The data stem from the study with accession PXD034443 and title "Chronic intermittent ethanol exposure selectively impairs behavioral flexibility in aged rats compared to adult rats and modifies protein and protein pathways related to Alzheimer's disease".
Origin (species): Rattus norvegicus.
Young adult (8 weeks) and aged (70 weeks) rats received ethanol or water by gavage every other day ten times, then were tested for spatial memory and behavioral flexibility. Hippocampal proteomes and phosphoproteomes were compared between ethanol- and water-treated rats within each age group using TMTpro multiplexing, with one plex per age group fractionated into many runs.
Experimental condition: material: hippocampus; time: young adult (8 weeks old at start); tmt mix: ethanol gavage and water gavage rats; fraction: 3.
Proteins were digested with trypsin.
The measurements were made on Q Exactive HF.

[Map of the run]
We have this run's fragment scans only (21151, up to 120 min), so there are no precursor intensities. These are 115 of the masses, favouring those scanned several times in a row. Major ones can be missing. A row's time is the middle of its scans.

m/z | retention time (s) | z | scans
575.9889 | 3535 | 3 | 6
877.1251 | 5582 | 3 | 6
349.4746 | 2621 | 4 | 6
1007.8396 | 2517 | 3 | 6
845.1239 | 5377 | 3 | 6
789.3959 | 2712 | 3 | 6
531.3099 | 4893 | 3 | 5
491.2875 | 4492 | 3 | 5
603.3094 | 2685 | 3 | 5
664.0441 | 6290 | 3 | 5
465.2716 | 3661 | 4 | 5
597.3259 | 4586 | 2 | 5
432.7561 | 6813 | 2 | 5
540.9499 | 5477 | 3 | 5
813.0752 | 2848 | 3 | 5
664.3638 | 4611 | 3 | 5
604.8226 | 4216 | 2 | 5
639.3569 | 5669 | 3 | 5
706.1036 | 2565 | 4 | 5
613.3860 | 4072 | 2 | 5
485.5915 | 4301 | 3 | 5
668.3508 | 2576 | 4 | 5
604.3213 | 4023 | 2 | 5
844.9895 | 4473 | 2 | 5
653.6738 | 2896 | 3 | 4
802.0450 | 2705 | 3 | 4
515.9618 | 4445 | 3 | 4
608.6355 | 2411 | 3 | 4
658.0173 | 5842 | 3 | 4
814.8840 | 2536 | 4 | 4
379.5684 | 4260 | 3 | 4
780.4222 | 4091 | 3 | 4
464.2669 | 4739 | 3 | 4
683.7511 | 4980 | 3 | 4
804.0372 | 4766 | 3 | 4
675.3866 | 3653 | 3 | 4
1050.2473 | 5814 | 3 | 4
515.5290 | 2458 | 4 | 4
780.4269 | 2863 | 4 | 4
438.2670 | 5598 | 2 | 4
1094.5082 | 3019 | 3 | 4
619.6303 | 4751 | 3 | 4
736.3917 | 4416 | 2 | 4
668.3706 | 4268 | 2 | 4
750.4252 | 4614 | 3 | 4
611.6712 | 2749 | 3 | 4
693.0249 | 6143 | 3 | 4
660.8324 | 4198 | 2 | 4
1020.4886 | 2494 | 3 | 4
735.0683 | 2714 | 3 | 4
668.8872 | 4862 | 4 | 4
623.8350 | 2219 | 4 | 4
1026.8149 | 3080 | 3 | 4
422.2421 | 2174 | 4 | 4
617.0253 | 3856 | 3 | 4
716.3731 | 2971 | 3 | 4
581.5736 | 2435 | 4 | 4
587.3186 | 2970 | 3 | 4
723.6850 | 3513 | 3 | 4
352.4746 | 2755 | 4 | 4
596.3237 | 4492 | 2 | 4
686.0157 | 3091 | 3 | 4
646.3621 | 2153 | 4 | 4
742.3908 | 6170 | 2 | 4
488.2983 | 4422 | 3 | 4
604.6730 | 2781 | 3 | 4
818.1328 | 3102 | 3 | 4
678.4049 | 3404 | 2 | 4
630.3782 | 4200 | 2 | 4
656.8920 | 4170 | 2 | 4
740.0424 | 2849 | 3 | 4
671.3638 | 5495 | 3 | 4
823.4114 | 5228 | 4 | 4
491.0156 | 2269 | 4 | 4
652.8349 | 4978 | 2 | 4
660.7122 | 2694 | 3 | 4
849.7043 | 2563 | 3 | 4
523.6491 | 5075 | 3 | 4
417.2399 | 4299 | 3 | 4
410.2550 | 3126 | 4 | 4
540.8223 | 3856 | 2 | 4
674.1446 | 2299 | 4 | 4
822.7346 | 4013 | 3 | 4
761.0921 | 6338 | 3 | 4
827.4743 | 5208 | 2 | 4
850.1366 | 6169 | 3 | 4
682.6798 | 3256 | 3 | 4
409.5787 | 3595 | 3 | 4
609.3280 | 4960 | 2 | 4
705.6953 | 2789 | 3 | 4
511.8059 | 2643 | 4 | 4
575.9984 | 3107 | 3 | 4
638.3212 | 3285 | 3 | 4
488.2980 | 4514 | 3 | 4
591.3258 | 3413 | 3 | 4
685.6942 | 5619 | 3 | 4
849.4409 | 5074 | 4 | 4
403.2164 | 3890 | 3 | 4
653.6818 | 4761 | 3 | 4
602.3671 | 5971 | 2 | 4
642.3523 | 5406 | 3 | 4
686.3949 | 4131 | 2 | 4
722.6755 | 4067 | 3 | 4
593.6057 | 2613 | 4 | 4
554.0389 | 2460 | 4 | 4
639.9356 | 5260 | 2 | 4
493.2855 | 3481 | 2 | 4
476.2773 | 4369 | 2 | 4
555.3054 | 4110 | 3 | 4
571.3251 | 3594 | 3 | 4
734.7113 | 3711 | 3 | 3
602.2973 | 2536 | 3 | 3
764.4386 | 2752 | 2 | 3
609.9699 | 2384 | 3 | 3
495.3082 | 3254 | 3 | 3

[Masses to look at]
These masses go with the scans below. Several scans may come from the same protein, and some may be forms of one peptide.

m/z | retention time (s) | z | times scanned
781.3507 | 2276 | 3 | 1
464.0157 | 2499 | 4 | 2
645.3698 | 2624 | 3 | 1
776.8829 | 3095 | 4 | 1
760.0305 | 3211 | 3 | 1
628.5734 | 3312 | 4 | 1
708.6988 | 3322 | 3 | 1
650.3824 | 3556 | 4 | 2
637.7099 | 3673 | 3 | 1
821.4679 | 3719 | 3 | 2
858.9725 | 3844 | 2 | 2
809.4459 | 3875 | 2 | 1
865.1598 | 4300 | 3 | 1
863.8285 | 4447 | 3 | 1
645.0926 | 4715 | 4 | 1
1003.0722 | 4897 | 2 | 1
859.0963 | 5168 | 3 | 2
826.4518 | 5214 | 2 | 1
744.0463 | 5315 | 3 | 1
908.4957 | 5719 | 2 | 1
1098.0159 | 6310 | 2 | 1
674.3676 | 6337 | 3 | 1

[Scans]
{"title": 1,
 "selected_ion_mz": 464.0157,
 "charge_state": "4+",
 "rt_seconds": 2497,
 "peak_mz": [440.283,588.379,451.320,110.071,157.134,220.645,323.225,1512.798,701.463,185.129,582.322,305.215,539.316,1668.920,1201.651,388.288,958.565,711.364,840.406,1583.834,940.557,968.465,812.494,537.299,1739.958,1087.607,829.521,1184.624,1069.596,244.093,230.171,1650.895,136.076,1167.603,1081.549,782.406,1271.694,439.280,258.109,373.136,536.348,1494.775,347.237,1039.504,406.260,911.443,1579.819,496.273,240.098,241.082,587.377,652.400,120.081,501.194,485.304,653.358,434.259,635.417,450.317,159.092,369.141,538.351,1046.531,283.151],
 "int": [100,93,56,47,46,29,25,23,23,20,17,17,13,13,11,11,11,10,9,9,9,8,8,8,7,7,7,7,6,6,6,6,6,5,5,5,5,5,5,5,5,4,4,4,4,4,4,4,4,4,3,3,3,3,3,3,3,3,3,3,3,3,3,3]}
Assignment: [TMTpro]-LAYNEEQIHK[TMTpro] [99%]
Protein: Serine/threonine-protein kinase TBK1 (Tbk1, D4A7D3)
Labelled peaks:
mz,ion
588.379,y2
451.320,y1
110.071,imm(H)
701.463,y3
305.215,tag ion
1201.651,y7
958.565,y5
940.557,y5-H2O
812.494,y4-NH3
1087.607,y6
829.521,y4
1184.624,y7-NH3
1069.596,y6-H2O
136.076,imm(Y)
373.136,NEE internal
652.400,b3
501.194,NEEQ internal

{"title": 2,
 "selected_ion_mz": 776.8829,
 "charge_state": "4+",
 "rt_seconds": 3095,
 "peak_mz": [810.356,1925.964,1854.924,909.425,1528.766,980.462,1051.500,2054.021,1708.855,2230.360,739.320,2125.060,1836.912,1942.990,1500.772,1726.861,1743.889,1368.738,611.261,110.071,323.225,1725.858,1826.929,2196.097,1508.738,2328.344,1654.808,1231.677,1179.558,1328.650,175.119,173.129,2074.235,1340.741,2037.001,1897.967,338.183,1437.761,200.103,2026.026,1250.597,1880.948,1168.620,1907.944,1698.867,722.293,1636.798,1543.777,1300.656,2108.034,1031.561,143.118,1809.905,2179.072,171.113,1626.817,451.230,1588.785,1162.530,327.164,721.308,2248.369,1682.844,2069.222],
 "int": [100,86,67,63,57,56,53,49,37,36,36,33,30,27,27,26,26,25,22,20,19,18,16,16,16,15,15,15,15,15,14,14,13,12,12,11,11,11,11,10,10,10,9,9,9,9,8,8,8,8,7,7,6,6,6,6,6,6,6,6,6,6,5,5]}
Assignment: [TMTpro]-TVHQNSIFHC[Carbamidomethyl]PTQAQAAVAQC[Carbamidomethyl]FER [99%]
Protein: Kynurenine--oxoglutarate transaminase 1 (Kyat1, Q08415)
Labelled peaks:
mz,ion
810.356,y6
1925.964,b14
1854.924,b13
909.425,y7
1528.766,b10
980.462,y8
1051.500,y9
2054.021,b15
1708.855,b12-H2O
739.320,y5
2125.060,b16
1836.912,b13-H2O
1500.772,a10
1726.861,b12
1368.738,b9
611.261,y4
110.071,imm(H)
1826.929,a13
2196.097,b17
1231.677,b8
1179.558,y10
175.119,y1
1340.741,a9
2037.001,b15-NH3
1897.967,a14
200.103,QA internal
2026.026,a15
1250.597,y11
1907.944,b14-H2O
1698.867,a12
722.293,y5-NH3
2108.034,b16-NH3
143.118,AV-CO internal
2179.072,b17-NH3
171.113,AV internal
451.230,y3
1162.530,y10-NH3
327.164,PTQ internal
721.308,y5-H2O

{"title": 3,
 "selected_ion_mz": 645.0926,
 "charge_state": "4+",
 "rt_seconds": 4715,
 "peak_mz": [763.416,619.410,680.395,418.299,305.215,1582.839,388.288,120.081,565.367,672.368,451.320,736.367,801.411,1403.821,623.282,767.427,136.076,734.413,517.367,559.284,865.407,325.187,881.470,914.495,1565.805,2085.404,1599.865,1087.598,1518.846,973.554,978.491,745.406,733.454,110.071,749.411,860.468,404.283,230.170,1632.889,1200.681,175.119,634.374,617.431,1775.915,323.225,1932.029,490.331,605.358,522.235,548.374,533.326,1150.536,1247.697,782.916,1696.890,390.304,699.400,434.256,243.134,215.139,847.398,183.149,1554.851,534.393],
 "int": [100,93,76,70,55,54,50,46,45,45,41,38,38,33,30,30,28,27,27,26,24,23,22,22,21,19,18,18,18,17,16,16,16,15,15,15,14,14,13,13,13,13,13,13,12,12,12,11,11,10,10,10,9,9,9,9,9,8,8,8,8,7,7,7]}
Assignment: [TMTpro]-LFDSNNDGK[TMTpro]LELTEM[Oxidation]AR [99%]
Protein: Calbindin (Calb1, P07171)
Labelled peaks:
mz,ion
680.395,b3
418.299,b1
305.215,tag ion
1582.839,y11
120.081,imm(F)
565.367,b2
672.368,y6-CH4SO
736.367,y6
801.411,y7-CH4SO
1403.821,y10-CH4SO
623.282,y5
767.427,b4
734.413,y10^2+
559.284,y5-CH4SO
865.407,y7
881.470,b5
914.495,y8-CH4SO
1565.805,y11-NH3
1599.865,b9
1518.846,y11-CH4SO
978.491,y8
749.411,b4-H2O
1632.889,y12-CH4SO
175.119,y1
605.358,DGK[TMTpro] internal
522.235,y4
1150.536,b8-NH3
782.916,y11-H2O^2+
1696.890,y12
390.304,a1
847.398,y7-H2O

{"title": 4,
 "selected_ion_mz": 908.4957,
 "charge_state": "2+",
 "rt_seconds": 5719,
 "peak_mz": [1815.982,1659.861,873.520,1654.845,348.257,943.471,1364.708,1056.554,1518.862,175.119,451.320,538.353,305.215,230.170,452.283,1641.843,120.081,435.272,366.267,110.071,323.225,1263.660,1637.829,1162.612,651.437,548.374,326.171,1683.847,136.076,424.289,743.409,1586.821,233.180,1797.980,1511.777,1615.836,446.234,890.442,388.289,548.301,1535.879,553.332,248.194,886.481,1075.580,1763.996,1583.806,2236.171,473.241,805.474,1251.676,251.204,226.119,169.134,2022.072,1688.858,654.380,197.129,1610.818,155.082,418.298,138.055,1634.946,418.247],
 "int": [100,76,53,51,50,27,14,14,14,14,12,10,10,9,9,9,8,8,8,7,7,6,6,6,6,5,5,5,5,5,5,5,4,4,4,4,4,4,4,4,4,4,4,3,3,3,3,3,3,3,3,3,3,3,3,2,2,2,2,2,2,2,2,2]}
Assignment: [TMTpro]-FTTSSDIPVEFIR [99%]
Protein: Uncharacterized protein RGD1565059_predicted (C2h3orf33, A6JVP2)
Labelled peaks:
mz,ion
1815.982,prec
873.520,y7
943.471,b6
1364.708,y12
1056.554,b7
175.119,y1
305.215,tag ion
452.283,b1
120.081,imm(F)
435.272,y3
1263.660,y11
1162.612,y10
326.171,DIP internal
424.289,a1
743.409,y6-NH3
553.332,b2
1075.580,y9
473.241,PVEF internal
654.380,b3
418.247,y3-NH3

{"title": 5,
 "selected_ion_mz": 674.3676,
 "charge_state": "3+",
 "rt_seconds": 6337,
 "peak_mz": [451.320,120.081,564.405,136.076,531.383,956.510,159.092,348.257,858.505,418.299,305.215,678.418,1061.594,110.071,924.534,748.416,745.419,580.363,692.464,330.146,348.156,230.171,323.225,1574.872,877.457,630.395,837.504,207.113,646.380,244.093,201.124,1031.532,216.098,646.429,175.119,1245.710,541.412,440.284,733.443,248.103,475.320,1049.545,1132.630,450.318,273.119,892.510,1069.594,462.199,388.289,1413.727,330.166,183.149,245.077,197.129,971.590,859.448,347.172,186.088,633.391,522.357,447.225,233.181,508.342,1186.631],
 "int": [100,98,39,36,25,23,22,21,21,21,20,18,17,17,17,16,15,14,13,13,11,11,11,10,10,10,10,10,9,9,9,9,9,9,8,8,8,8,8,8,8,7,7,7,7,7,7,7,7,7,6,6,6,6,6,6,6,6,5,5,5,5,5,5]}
Assignment: [Acetyl]-ASFVTEVLAHSGSLEK[TMTpro] [99%]
Protein: Centromere/kinetochore protein zw10 homolog (Zw10, Q4V8C2)
Labelled peaks:
mz,ion
451.320,y1
120.081,imm(F)
305.215,tag ion
1061.594,y7
110.071,imm(H)
924.534,y6
580.363,y2
330.146,b3-H2O
348.156,b3
1574.872,y12
837.504,y5
1245.710,y9
1132.630,y8
330.166,VTE internal
447.225,b4
Probably mixed in: [TMTpro]-GIGTDEATIIDIITQR (3+, m/z 674.05): y1 175.119, b2 475.320, y5 630.395, b4 633.391, y6 745.419, b5 748.416, y7 858.505, b6 877.457, y8 971.590, b8 1049.545

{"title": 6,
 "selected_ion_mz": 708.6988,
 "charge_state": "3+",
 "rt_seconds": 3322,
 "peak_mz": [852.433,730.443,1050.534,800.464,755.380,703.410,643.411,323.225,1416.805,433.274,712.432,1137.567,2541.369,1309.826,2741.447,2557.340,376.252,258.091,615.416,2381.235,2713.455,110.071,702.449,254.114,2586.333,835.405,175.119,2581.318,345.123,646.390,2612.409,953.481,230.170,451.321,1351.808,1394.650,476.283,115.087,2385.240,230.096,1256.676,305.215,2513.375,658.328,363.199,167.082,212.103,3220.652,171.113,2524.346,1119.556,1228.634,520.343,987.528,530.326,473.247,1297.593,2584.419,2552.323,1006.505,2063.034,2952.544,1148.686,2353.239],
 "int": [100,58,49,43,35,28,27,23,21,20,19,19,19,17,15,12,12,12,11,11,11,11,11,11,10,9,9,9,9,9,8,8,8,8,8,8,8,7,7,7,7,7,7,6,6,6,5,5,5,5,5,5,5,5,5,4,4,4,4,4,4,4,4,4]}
Assignment: [TMTpro]-AGPLSPC[Carbamidomethyl]SPTPPGQSPNR [99%]
Protein: LIM and calponin homology domains 1 (Limch1, A0A8I5XVC5)
Labelled peaks:
mz,ion
852.433,y8
730.443,b5
1050.534,y10
755.380,y7
643.411,b4
433.274,b2
712.432,b5-H2O
1137.567,y11
376.252,b1
258.091,PC[Carbamidomethyl] internal
615.416,a4
702.449,a5
835.405,y8-NH3
175.119,y1
345.123,SPC[Carbamidomethyl] internal
953.481,y9
1394.650,y13
230.096,PC[Carbamidomethyl]-CO internal
305.215,tag ion
658.328,y6
212.103,PN internal
1119.556,y11-H2O
987.528,b7
530.326,b3
473.247,y4
1297.593,y12

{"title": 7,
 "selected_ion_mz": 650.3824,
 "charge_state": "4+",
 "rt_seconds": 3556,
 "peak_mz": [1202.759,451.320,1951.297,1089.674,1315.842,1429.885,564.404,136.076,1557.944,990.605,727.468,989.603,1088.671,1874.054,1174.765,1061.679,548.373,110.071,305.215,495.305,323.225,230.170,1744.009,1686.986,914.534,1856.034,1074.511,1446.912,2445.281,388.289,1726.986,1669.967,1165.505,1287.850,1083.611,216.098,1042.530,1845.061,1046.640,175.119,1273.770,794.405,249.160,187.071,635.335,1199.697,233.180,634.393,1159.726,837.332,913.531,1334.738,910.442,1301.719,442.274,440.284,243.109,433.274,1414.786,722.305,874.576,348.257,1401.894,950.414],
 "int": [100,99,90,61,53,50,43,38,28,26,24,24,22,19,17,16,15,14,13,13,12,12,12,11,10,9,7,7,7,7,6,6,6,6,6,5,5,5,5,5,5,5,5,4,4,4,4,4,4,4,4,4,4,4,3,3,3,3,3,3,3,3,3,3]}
Assignment: [TMTpro]-HK[TMTpro]DVIINQEGEYIK[TMTpro] [99%]
Protein: Echinoderm microtubule-associated protein-like 4 (Eml4, A0A8I6A8G5)
Labelled peaks:
mz,ion
451.320,y1
564.404,y2
136.076,imm(Y)
990.605,b3 iso1
727.468,y3
989.603,b3
1088.671,b4
110.071,imm(H)
305.215,tag ion
495.305,b3^2+
913.531,y5
442.274,b1
440.284,VIIN internal
874.576,b2

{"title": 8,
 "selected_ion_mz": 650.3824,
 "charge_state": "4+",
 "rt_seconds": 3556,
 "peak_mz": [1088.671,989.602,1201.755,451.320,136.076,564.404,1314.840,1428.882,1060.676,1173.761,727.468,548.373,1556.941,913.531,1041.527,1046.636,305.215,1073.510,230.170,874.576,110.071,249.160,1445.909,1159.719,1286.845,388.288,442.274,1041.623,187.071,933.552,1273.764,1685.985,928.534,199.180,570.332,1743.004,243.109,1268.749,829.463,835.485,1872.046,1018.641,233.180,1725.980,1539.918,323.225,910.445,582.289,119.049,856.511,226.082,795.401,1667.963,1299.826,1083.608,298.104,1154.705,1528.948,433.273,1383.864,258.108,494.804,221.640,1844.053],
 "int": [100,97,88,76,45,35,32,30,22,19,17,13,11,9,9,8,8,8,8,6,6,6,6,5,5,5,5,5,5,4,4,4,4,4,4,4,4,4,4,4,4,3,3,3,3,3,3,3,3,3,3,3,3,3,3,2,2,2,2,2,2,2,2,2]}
The same precursor as scan 7 and at about the same time. Shared peaks include that scan's b1, b2, b3, b4, y1, y2, y3 and y5.
Assignment: [TMTpro]-HK[TMTpro]DVIINQEGEYIK[TMTpro] [99%]
Protein: Echinoderm microtubule-associated protein-like 4 (Eml4, A0A8I6A8G5)
Labelled peaks:
mz,ion
1088.671,b4
989.602,b3
1201.755,b5
451.320,y1
136.076,imm(Y)
564.404,y2
1314.840,b6
1428.882,b7
1060.676,a4
1173.761,a5
727.468,y3
1556.941,b8
913.531,y5
305.215,tag ion
874.576,b2
110.071,imm(H)
1286.845,a6
442.274,b1
187.071,EG internal
1685.985,b9
1743.004,b10
243.109,NQ internal
1872.046,b11
1725.980,b10-NH3
1539.918,b8-NH3
856.511,y4
1667.963,b9-H2O
1528.948,a8
258.108,QE internal
221.640,b1^2+
1844.053,a11

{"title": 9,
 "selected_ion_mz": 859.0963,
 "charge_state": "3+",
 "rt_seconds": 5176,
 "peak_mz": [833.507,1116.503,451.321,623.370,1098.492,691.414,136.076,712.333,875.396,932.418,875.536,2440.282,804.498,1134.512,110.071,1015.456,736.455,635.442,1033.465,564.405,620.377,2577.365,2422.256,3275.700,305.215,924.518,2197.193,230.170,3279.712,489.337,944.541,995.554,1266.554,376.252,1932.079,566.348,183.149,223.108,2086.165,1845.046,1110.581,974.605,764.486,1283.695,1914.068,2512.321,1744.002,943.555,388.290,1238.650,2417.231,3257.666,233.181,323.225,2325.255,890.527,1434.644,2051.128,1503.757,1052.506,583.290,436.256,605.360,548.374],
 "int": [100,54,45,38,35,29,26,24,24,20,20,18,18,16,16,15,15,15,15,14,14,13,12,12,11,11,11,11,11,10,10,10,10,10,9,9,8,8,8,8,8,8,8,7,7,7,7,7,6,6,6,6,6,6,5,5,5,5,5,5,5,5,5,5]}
Assignment: [TMTpro]-MM[Oxidation]EYGTTMVSYQPLGDK[TMTpro] [98%]
Protein: Glutamate decarboxylase 2 (Gad2, Q05683)
Labelled peaks:
mz,ion
833.507,y5
1116.503,b7-H2O
451.321,y1
623.370,y3
136.076,imm(Y)
712.333,b3
875.396,b4
932.418,b5
1134.512,b7
1015.456,b6-H2O
736.455,y4
1033.465,b6
305.215,tag ion
944.541,y6-NH3
566.348,y2
943.555,y6-H2O
583.290,b2
436.256,b1
605.360,y3-H2O

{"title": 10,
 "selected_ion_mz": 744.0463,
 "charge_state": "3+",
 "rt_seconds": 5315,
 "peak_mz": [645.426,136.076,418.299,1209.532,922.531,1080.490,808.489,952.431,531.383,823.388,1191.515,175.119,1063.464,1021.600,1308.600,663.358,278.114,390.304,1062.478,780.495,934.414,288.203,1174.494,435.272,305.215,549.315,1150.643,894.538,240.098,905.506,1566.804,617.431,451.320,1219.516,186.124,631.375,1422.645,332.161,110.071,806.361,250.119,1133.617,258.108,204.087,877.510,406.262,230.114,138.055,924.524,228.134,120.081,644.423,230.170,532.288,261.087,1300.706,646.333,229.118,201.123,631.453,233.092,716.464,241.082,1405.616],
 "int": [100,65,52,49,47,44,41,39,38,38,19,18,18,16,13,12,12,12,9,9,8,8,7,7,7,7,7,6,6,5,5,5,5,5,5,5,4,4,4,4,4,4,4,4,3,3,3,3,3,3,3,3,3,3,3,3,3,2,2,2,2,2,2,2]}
Assignment: [TMTpro]-IINYNVEQEC[Carbamidomethyl]NNFLR [99%]
Protein: WASH complex subunit 5 (Washc5, A0A8I6AFP0)
Labelled peaks:
mz,ion
645.426,b3
136.076,imm(Y)
418.299,b1
1209.532,y9
922.531,b5
1080.490,y8
808.489,b4
952.431,y7
531.383,b2
823.388,y6
1191.515,y9-H2O
175.119,y1
1063.464,y8-NH3
1021.600,b6
1308.600,y10
663.358,y5
278.114,NY internal
390.304,a1
1062.478,y8-H2O
780.495,a4
934.414,y7-H2O
288.203,y2
435.272,y3
305.215,tag ion
549.315,y4
1150.643,b7
894.538,a5
240.098,EQ-H2O internal
905.506,b5-NH3
617.431,a3
1422.645,y11
806.361,y6-NH3
250.119,NY-CO internal
1133.617,b7-NH3
258.108,EQ internal
230.114,EQ-CO internal
228.134,IN internal
120.081,imm(F)
532.288,y4-NH3
646.333,y5-NH3
229.118,VE internal
201.123,VE-CO internal
1405.616,y11-NH3

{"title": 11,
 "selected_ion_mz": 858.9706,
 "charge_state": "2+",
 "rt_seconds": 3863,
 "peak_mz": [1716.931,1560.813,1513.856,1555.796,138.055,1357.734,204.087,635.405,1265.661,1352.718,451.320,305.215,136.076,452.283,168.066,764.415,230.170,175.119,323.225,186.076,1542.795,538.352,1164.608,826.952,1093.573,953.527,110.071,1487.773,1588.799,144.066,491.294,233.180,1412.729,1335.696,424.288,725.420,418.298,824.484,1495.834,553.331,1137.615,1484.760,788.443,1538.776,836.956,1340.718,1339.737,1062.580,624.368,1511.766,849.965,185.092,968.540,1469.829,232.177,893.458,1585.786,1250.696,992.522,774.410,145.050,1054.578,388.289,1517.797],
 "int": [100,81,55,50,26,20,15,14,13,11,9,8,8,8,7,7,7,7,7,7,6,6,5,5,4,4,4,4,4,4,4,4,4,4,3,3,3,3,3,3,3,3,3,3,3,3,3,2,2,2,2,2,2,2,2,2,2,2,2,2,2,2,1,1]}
Assignment: [TMTpro]-FTATVETTIAR and O-linked sugar of composition HexNAc1 (+203.079 Da), position not fixed by the fragments [90%]
Protein: LIM and calponin homology domains 1 (Limch1, A0A8I5XVC5)
Labelled peaks:
mz,ion
1716.931,Y1
1513.856,Y0
138.055,ox HexNAc fragment
204.087,ox HexNAc
305.215,tag ion
452.283,b1
168.066,ox HexNAc-2H2O
175.119,y1
186.076,ox HexNAc-H2O
953.527,b6
144.066,ox HexNAc fragment
424.288,a1
725.420,b4
824.484,b5
553.331,b2
1137.615,b8-H2O
1339.737,b10
1062.580,y10
624.368,b3
1250.696,b9-H2O
1054.578,b7

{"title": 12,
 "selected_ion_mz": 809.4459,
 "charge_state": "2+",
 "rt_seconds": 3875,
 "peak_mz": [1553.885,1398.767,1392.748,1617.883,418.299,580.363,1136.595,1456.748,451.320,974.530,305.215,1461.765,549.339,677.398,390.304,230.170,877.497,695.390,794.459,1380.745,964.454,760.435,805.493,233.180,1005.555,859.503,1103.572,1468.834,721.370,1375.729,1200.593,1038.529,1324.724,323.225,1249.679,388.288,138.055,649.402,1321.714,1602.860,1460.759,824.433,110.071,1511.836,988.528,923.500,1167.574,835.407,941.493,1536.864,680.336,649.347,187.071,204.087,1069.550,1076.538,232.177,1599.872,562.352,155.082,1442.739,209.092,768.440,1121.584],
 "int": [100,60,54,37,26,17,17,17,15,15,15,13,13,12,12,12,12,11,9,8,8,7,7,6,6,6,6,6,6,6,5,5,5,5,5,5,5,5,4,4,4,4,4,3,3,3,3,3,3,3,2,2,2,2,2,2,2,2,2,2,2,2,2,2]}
Assignment: [TMTpro]-IMQM[Oxidation]VDEK[TMTpro] [99%]
Protein: Acid ceramidase (Asah1, Q6P7S1)
Labelled peaks:
mz,ion
1617.883,prec
418.299,b1
580.363,y2
1136.595,y7-CH4SO
451.320,y1
974.530,b6-CH4SO
305.215,tag ion
549.339,b2
677.398,b3
390.304,a1
877.497,y5-CH4SO
695.390,y3
794.459,y4
760.435,b4-CH4SO
1005.555,y6-CH4SO
859.503,b5-CH4SO
1103.572,b7-CH4SO
1200.593,y7
1038.529,b6
649.402,a3
824.433,b4
923.500,b5
1167.574,b7
941.493,y5
1069.550,y6
562.352,y2-H2O

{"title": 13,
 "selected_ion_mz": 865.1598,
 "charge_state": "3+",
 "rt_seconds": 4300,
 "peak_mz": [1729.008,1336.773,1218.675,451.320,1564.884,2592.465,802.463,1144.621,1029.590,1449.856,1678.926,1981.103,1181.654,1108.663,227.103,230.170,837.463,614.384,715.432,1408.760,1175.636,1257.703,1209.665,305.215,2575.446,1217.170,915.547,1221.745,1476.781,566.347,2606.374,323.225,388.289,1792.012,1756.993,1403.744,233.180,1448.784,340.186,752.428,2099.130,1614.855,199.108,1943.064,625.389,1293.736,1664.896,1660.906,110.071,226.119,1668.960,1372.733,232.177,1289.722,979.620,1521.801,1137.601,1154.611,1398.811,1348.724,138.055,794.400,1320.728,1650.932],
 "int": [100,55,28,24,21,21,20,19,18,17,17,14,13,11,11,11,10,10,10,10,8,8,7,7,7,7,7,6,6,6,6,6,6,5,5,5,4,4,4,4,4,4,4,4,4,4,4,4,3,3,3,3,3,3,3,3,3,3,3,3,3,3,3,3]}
Assignment: [TMTpro]-NK[TMTpro]QELDIN[Deamidated]NISTYK[TMTpro] [98%]
Protein: Calbindin (Calb1, P07171)
Labelled peaks:
mz,ion
1336.773,b6
451.320,y1
1564.884,b8
802.463,y4
1144.621,y7
1029.590,y6
1449.856,b7
1678.926,b9
1108.663,b4
614.384,y2
715.432,y3
1257.703,y8
305.215,tag ion
915.547,y5
1221.745,b5
1792.012,b10
1614.855,y11
1660.906,b9-H2O
1372.733,y9
979.620,b3
1650.932,a9

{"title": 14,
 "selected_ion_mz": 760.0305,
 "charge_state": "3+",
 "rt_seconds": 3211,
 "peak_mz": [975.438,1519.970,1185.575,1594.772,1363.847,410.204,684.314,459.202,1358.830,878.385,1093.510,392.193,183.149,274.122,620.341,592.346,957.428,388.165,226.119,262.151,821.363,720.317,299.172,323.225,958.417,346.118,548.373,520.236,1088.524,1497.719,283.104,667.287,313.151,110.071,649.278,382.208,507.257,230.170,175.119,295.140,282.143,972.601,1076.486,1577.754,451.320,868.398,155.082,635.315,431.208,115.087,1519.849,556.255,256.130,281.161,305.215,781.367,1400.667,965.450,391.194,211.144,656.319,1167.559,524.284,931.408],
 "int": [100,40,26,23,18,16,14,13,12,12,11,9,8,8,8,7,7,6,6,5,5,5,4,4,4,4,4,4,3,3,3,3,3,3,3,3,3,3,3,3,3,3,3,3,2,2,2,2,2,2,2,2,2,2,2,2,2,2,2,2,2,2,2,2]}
Assignment: LC[Carbamidomethyl]NAPQPPSQPLPGTAEEESR [99%]
Protein: Echinoderm microtubule-associated protein-like 4 (Eml4, A0A8I6A8G5)
Labelled peaks:
mz,ion
975.438,y9
1185.575,y11
1594.772,y15
410.204,QPPS internal
684.314,b6
459.202,b4
878.385,y8
1093.510,b10
183.149,PL-CO internal
274.122,b2
620.341,PPSQPL internal
957.428,y9-H2O
388.165,b3
226.119,PQ internal
262.151,y2
821.363,y7
720.317,y6
958.417,y9-NH3
346.118,C[Carbamidomethyl]NA internal
520.236,y4
1088.524,y10
1497.719,y14
667.287,b6-NH3
313.151,PSQ internal
649.278,y5
507.257,PQPPS internal
175.119,y1
295.140,PSQ-H2O internal
282.143,PPS internal
1076.486,b10-NH3
1577.754,y15-NH3
155.082,PG internal
635.315,PQPPSQ internal
431.208,a4
556.255,b5
256.130,PGT internal
781.367,b7
1400.667,y13
965.450,b9
391.194,y3
211.144,PL internal
656.319,a6
1167.559,y11-H2O

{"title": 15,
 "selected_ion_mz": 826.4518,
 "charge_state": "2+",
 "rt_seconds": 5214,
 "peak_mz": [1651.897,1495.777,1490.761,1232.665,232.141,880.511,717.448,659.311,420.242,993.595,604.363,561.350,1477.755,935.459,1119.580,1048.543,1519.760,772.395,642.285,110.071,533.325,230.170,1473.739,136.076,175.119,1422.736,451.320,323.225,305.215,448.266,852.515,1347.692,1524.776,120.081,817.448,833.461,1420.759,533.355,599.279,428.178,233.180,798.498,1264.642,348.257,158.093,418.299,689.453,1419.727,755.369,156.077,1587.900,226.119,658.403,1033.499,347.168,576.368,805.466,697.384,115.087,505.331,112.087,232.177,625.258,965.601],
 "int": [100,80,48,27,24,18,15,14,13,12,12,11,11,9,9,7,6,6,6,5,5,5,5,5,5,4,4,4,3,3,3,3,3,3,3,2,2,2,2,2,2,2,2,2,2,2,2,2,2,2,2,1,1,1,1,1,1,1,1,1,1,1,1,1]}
Assignment: [TMTpro]-DLALYLPSQDGR [99%]
Protein: Sacsin (Sacs, D4A1D3)
Labelled peaks:
mz,ion
1651.897,prec
1232.665,y11
232.141,y2
880.511,b5
717.448,b4
659.311,y6
420.242,b1
993.595,b6
604.363,b3
935.459,y8
1119.580,y10
1048.543,y9
772.395,y7
642.285,y6-NH3
533.325,b2
136.076,imm(Y)
175.119,y1
305.215,tag ion
852.515,a5
817.448,prec-H2O^2+
1420.759,b10
428.178,PSQD internal
158.093,y1-NH3
689.453,a4
755.369,y7-NH3
347.168,y3
576.368,a3
505.331,a2
112.087,imm(R-NH3)
965.601,a6

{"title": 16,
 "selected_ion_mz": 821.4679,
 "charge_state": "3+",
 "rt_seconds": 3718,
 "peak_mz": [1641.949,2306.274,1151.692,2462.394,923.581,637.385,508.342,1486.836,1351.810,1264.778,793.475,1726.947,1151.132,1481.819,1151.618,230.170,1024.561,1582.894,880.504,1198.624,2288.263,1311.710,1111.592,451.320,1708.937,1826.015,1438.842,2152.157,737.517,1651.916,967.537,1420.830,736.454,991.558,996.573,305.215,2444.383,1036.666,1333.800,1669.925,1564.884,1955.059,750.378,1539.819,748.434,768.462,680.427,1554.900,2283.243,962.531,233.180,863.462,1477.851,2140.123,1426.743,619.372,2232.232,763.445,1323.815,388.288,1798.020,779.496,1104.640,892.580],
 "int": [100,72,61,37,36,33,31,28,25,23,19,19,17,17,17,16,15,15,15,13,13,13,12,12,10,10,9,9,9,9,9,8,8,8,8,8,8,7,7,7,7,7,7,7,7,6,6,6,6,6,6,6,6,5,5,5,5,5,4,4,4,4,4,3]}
Assignment: [TMTpro]-K[TMTpro]ADIDLSSGSSGVEGK[TMTpro] [99%]
Protein: ubiquitinyl hydrolase 1 (Otud4, A0ABK0LA32)
Labelled peaks:
mz,ion
1151.692,b5
2462.394,prec
923.581,b3
637.385,y3
508.342,y2
1351.810,b7
1264.778,b6
793.475,y5
1726.947,b12
1024.561,y8
1582.894,b10
880.504,y6
1198.624,y10
1311.710,y11
1111.592,y9
451.320,y1
1708.937,b12-H2O
1826.015,b13
1438.842,b8
737.517,b1
1651.916,b11-H2O
967.537,y7
1420.830,b8-H2O
736.454,y4
305.215,tag ion
1036.666,b4
1333.800,b7-H2O
1669.925,b11
1564.884,b10-H2O
1955.059,b14
1539.819,y13
748.434,b9^2+
1554.900,a10
1477.851,b9-H2O
1426.743,y12
619.372,y3-H2O
1323.815,a7
1798.020,a13
Probably mixed in: [TMTpro]-DC[Carbamidomethyl]AVIVTQK[TMTpro] (2+, m/z 821.48): y3 680.427, b4 750.378, y4 779.496, b5 863.462, y5 892.580, b6 962.531

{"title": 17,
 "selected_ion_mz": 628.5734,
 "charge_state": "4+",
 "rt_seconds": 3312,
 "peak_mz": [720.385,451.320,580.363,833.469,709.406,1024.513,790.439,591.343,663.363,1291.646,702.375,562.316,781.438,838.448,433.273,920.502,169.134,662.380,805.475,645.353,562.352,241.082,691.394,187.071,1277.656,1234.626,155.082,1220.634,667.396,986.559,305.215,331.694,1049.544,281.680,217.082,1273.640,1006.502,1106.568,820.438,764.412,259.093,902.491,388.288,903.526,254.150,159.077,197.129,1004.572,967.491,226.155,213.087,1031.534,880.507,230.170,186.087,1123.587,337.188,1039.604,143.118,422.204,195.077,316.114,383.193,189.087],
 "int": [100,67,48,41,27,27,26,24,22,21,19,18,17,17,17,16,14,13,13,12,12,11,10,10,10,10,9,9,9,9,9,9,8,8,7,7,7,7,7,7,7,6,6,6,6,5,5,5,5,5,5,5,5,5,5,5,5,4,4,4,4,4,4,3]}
Assignment: [TMTpro]-QETGISEGQGPVGEEEEK[TMTpro] [99%]
Protein: Density-regulated protein (Denr, B0BNB2)
Labelled peaks:
mz,ion
720.385,b4
451.320,y1
580.363,y2
833.469,b5
709.406,y3
1024.513,y6
663.363,b3
1291.646,b10
702.375,b4-H2O
562.316,b2
838.448,y4
433.273,b1
920.502,b6
169.134,PV-CO internal
805.475,a5
645.353,b3-H2O
562.352,y2-H2O
241.082,EE-H2O internal
691.394,y3-H2O
187.071,EG internal
1277.656,y9
1234.626,b9
155.082,GP internal
1220.634,y8
305.215,tag ion
1049.544,b7
281.680,y2-H2O^2+
217.082,SE internal
1273.640,b10-H2O
1006.502,y6-H2O
1106.568,b8
820.438,y4-H2O
259.093,EE internal
902.491,b6-H2O
254.150,GPV internal
159.077,TG internal
197.129,PV internal
967.491,y5
1031.534,b7-H2O
186.087,GQ internal
1123.587,y7
316.114,GEE internal
383.193,PVGE internal
189.087,SE-CO internal

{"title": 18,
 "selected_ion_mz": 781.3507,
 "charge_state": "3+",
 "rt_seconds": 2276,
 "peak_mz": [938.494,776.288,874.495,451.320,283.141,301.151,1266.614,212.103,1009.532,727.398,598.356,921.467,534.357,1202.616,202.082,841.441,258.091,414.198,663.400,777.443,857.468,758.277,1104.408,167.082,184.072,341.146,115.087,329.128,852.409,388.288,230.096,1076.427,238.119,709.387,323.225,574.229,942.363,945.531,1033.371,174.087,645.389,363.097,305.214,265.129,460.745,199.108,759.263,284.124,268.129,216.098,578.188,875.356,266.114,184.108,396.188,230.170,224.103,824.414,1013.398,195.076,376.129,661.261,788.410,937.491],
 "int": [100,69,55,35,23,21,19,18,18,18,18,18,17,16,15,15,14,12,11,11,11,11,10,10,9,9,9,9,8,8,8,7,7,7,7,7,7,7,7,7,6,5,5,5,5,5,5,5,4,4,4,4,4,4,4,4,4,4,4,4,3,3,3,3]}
Assignment: NSVPTSQC[Carbamidomethyl]SDPC[Carbamidomethyl]APNEM[Oxidation]K[TMTpro] [99%]
Protein: Metabotropic glutamate receptor 3 (Grm3, P31422)
Labelled peaks:
mz,ion
938.494,y5
874.495,y5-CH4SO
451.320,y1
283.141,b3-H2O
301.151,b3
1266.614,y8
212.103,PN internal
1009.532,y6
727.398,y3
598.356,y2
921.467,y5-NH3
534.357,y2-CH4SO
1202.616,y8-CH4SO
202.082,b2
841.441,y4
258.091,PC[Carbamidomethyl] internal
414.198,PTSQ internal
663.400,y3-CH4SO
777.443,y4-CH4SO
184.072,b2-H2O
341.146,PNE internal
329.128,PC[Carbamidomethyl]A internal
230.096,PC[Carbamidomethyl]-CO internal
1076.427,b10
709.387,y3-H2O
574.229,PTSQC[Carbamidomethyl] internal
945.531,y6-CH4SO
174.087,a2
363.097,C[Carbamidomethyl]SD internal
305.214,tag ion
460.745,y5-H2O^2+
199.108,PT internal
284.124,b3-NH3
216.098,SQ internal
184.108,PN-CO internal
824.414,y4-NH3
376.129,SQC[Carbamidomethyl] internal
661.261,PTSQC[Carbamidomethyl]S internal

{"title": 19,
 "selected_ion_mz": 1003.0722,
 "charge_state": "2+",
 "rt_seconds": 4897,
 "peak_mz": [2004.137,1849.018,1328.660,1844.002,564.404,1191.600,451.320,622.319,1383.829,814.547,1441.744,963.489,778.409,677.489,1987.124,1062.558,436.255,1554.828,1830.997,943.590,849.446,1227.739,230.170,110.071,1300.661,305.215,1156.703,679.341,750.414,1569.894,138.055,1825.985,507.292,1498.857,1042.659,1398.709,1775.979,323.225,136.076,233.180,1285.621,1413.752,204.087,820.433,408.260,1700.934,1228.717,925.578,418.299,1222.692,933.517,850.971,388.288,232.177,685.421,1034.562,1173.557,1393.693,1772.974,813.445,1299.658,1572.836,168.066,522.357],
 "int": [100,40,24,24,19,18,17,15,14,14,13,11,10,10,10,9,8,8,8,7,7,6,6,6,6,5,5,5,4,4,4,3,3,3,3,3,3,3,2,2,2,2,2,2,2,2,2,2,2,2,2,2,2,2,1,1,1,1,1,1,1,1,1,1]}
Assignment: [TMTpro]-MADGVANVEHILK[TMTpro] [99%]
Protein: 5'-nucleotidase (Nt5c3a, A6K120)
Labelled peaks:
mz,ion
1328.660,b10
564.404,y2
1191.600,b9
451.320,y1
622.319,b3
1383.829,y10
814.547,y4
1441.744,b11
963.489,b7
778.409,b5
677.489,y3
1062.558,b8
436.255,b1
1554.828,b12
943.590,y5
849.446,b6
1227.739,y8
110.071,imm(H)
1300.661,a10
305.215,tag ion
1156.703,y7
679.341,b4
750.414,a5
1569.894,y12
507.292,b2
1498.857,y11
1042.659,y6
1413.752,a11
408.260,a1
925.578,y5-H2O
1034.562,a8

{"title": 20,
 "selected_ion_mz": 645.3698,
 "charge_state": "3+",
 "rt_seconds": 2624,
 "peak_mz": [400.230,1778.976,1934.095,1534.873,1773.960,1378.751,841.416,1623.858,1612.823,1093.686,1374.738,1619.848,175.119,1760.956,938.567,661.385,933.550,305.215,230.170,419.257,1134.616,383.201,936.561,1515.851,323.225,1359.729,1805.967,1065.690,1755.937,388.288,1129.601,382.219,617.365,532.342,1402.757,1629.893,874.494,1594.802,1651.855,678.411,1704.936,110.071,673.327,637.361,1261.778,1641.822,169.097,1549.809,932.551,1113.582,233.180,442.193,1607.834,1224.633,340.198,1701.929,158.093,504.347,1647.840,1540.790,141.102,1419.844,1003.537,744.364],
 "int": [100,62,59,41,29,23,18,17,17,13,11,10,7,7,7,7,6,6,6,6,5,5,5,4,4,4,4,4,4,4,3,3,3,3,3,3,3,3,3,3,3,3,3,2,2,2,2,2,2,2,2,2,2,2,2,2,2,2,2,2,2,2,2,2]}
Assignment: [TMTpro]-NIEK[TMTpro]PAGTDPAGR [99%]
Protein: Netrin receptor DCC (Dcc, Q63155)
Labelled peaks:
mz,ion
400.230,y4
1934.095,prec
1534.873,b9
841.416,y9
1093.686,b4
175.119,y1
661.385,b3
305.215,tag ion
419.257,b1
383.201,y4-NH3
1515.851,y12
1065.690,a4
382.219,y4-H2O
532.342,b2
1402.757,y11
673.327,y7
637.361,y10^2+
1261.778,b6
442.193,PAGTD internal
158.093,y1-NH3
504.347,a2
1419.844,b8
744.364,y8

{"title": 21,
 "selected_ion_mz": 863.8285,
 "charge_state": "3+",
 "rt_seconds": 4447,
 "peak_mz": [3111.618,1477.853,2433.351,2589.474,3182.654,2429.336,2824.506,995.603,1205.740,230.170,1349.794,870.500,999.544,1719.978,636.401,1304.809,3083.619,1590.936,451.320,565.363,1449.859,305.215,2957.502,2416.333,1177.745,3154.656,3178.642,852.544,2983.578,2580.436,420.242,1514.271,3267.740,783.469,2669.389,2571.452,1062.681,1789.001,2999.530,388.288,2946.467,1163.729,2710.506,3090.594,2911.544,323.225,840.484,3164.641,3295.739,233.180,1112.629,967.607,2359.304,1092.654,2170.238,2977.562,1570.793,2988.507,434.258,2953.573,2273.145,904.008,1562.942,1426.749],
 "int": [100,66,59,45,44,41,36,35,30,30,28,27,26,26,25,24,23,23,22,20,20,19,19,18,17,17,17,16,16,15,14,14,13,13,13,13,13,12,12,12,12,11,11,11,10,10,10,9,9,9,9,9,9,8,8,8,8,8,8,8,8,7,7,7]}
Assignment: [TMTpro]-DK[TMTpro]PLTGEQIESFANK[TMTpro] [99%]
Protein: THO complex subunit 1 (Thoc1, A0ABK0LAE4)
Labelled peaks:
mz,ion
1477.853,b8
2589.474,prec
1349.794,b7
870.500,y5
999.544,y6
1719.978,b10
636.401,y3
1590.936,b9
451.320,y1
565.363,y2
1449.859,a8
305.215,tag ion
852.544,b2
420.242,b1
783.469,y4
1062.681,b4
1789.001,b11-H2O
1163.729,b5
1112.629,y7
2170.238,y14
904.008,b11^2+
1562.942,a9
1426.749,y10

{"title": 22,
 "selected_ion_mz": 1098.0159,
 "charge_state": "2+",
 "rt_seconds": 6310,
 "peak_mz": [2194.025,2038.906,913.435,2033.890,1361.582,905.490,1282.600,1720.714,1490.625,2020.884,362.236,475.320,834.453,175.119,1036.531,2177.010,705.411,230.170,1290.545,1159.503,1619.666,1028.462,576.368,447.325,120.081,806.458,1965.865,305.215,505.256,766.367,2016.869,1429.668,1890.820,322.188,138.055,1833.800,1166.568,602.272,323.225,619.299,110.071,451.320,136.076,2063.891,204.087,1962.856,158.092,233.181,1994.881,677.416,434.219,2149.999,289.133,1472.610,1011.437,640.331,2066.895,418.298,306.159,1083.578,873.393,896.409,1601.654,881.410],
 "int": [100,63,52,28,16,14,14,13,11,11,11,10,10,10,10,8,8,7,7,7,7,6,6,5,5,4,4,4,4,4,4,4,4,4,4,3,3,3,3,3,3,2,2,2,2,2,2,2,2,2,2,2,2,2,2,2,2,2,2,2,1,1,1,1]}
Assignment: [TMTpro]-GITEEAMMDFFNAQMR [99%]
Protein: Splicing factor U2AF subunit (U2af2, F2Z3T9)
Labelled peaks:
mz,ion
913.435,y7
1361.582,y11
905.490,b6
1282.600,b9
1720.714,y14
1490.625,y12
362.236,b1
475.320,b2
834.453,b5
175.119,y1
1036.531,b7
705.411,b4
1290.545,y10
1159.503,y9
1619.666,y13
1028.462,y8
576.368,b3
447.325,a2
120.081,imm(F)
806.458,a5
305.215,tag ion
505.256,y4
766.367,y6
1429.668,b10
1833.800,y15
602.272,y5-NH3
619.299,y5
158.092,y1-NH3
677.416,a4
434.219,y3
289.133,y2-NH3
1472.610,y12-H2O
1011.437,y8-NH3
306.159,y2
896.409,y7-NH3
1601.654,y13-H2O

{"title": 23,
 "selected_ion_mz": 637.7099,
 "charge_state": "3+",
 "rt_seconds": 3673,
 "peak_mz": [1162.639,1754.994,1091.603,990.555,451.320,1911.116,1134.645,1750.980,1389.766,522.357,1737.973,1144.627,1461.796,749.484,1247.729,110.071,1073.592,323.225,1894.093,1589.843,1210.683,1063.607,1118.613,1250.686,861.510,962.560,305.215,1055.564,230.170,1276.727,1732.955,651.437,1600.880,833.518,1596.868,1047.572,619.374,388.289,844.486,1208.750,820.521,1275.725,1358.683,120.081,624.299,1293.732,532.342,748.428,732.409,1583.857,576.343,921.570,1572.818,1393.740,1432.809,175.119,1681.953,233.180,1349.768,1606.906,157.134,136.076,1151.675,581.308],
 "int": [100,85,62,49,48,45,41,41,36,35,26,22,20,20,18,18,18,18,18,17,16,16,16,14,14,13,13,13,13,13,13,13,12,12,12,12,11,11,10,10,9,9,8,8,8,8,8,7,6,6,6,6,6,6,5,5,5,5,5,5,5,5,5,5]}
Assignment: [TMTpro]-RDTALETALNAK[TMTpro] [99%]
Protein: SWI/SNF-related matrix-associated actin-dependent regulator of chromatin subfamily A member 4 (Smarca4, Q8K1P7)
Labelled peaks:
mz,ion
1162.639,b8
1091.603,b7
990.555,b6
451.320,y1
1911.116,prec
1134.645,a8
1389.766,b10
522.357,y2
1144.627,b8-H2O
749.484,y4
1247.729,a9
1073.592,b7-H2O
1063.607,a7
861.510,b5
962.560,a6
305.215,tag ion
1276.727,b9 iso1
833.518,a5
619.374,y3-NH3
844.486,b5-NH3
820.521,y5
1275.725,b9
748.428,b4
576.343,b2
921.570,y6
1432.809,y11-H2O

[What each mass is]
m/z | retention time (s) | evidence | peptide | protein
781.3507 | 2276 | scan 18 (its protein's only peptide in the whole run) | NSVPTSQC[Carbamidomethyl]SDPC[Carbamidomethyl]APNEM[Oxidation]K[TMTpro] | Grm3 (rests on one peptide)
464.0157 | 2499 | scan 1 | [TMTpro]-LAYNEEQIHK[TMTpro] | Tbk1
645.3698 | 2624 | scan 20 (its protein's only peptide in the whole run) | [TMTpro]-NIEK[TMTpro]PAGTDPAGR | Dcc (rests on one peptide)
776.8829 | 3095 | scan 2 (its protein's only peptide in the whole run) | [TMTpro]-TVHQNSIFHC[Carbamidomethyl]PTQAQAAVAQC[Carbamidomethyl]FER | Kyat1 (rests on one peptide)
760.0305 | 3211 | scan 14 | LC[Carbamidomethyl]NAPQPPSQPLPGTAEEESR | Eml4
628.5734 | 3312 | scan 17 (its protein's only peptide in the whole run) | [TMTpro]-QETGISEGQGPVGEEEEK[TMTpro] | Denr (rests on one peptide)
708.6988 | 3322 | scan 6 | [TMTpro]-AGPLSPC[Carbamidomethyl]SPTPPGQSPNR | Limch1
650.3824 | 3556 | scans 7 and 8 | [TMTpro]-HK[TMTpro]DVIINQEGEYIK[TMTpro] | Eml4
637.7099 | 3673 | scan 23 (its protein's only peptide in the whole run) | [TMTpro]-RDTALETALNAK[TMTpro] | Smarca4 (rests on one peptide)
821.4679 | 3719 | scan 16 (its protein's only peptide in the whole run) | [TMTpro]-K[TMTpro]ADIDLSSGSSGVEGK[TMTpro] | Otud4 (rests on one peptide)
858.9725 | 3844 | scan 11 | [TMTpro]-FTATVETTIAR with O-linked sugar of composition HexNAc1 (+203.079 Da); the site is not settled | Limch1
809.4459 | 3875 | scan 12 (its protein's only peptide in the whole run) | [TMTpro]-IMQM[Oxidation]VDEK[TMTpro] | Asah1 (rests on one peptide)
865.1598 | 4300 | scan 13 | [TMTpro]-NK[TMTpro]QELDIN[Deamidated]NISTYK[TMTpro] | Calb1
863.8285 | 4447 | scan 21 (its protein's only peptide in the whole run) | [TMTpro]-DK[TMTpro]PLTGEQIESFANK[TMTpro] | Thoc1 (rests on one peptide)
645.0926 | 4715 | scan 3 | [TMTpro]-LFDSNNDGK[TMTpro]LELTEM[Oxidation]AR | Calb1
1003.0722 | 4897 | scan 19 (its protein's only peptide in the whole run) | [TMTpro]-MADGVANVEHILK[TMTpro] | Nt5c3a (rests on one peptide)
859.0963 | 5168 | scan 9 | [TMTpro]-MM[Oxidation]EYGTTMVSYQPLGDK[TMTpro] | Gad2
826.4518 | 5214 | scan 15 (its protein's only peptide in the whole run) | [TMTpro]-DLALYLPSQDGR | Sacs (rests on one peptide)
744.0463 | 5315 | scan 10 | [TMTpro]-IINYNVEQEC[Carbamidomethyl]NNFLR | Washc5
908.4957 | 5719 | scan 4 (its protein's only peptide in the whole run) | [TMTpro]-FTTSSDIPVEFIR | C2h3orf33 (rests on one peptide)
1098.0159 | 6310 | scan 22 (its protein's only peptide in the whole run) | [TMTpro]-GITEEAMMDFFNAQMR | U2af2 (rests on one peptide)
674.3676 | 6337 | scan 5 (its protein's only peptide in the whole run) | [Acetyl]-ASFVTEVLAHSGSLEK[TMTpro] | Zw10 (rests on one peptide)

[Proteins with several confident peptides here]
- Scans 3 and 13: 2 peptides of Calbindin (Calb1, P07171). These scans cover residues 153-169 and 222-235 of its 261 residues.
- Scans 6 and 11: 2 peptides of LIM and calponin homology domains 1 (Limch1, A0A8I5XVC5). These scans cover residues 949-959 and 1463-1480 of its 1561 residues.
- Scans 7, 8 and 14: 2 peptides of Echinoderm microtubule-associated protein-like 4 (Eml4, A0A8I6A8G5). These scans cover residues 215-228 and 894-914 of its 968 residues.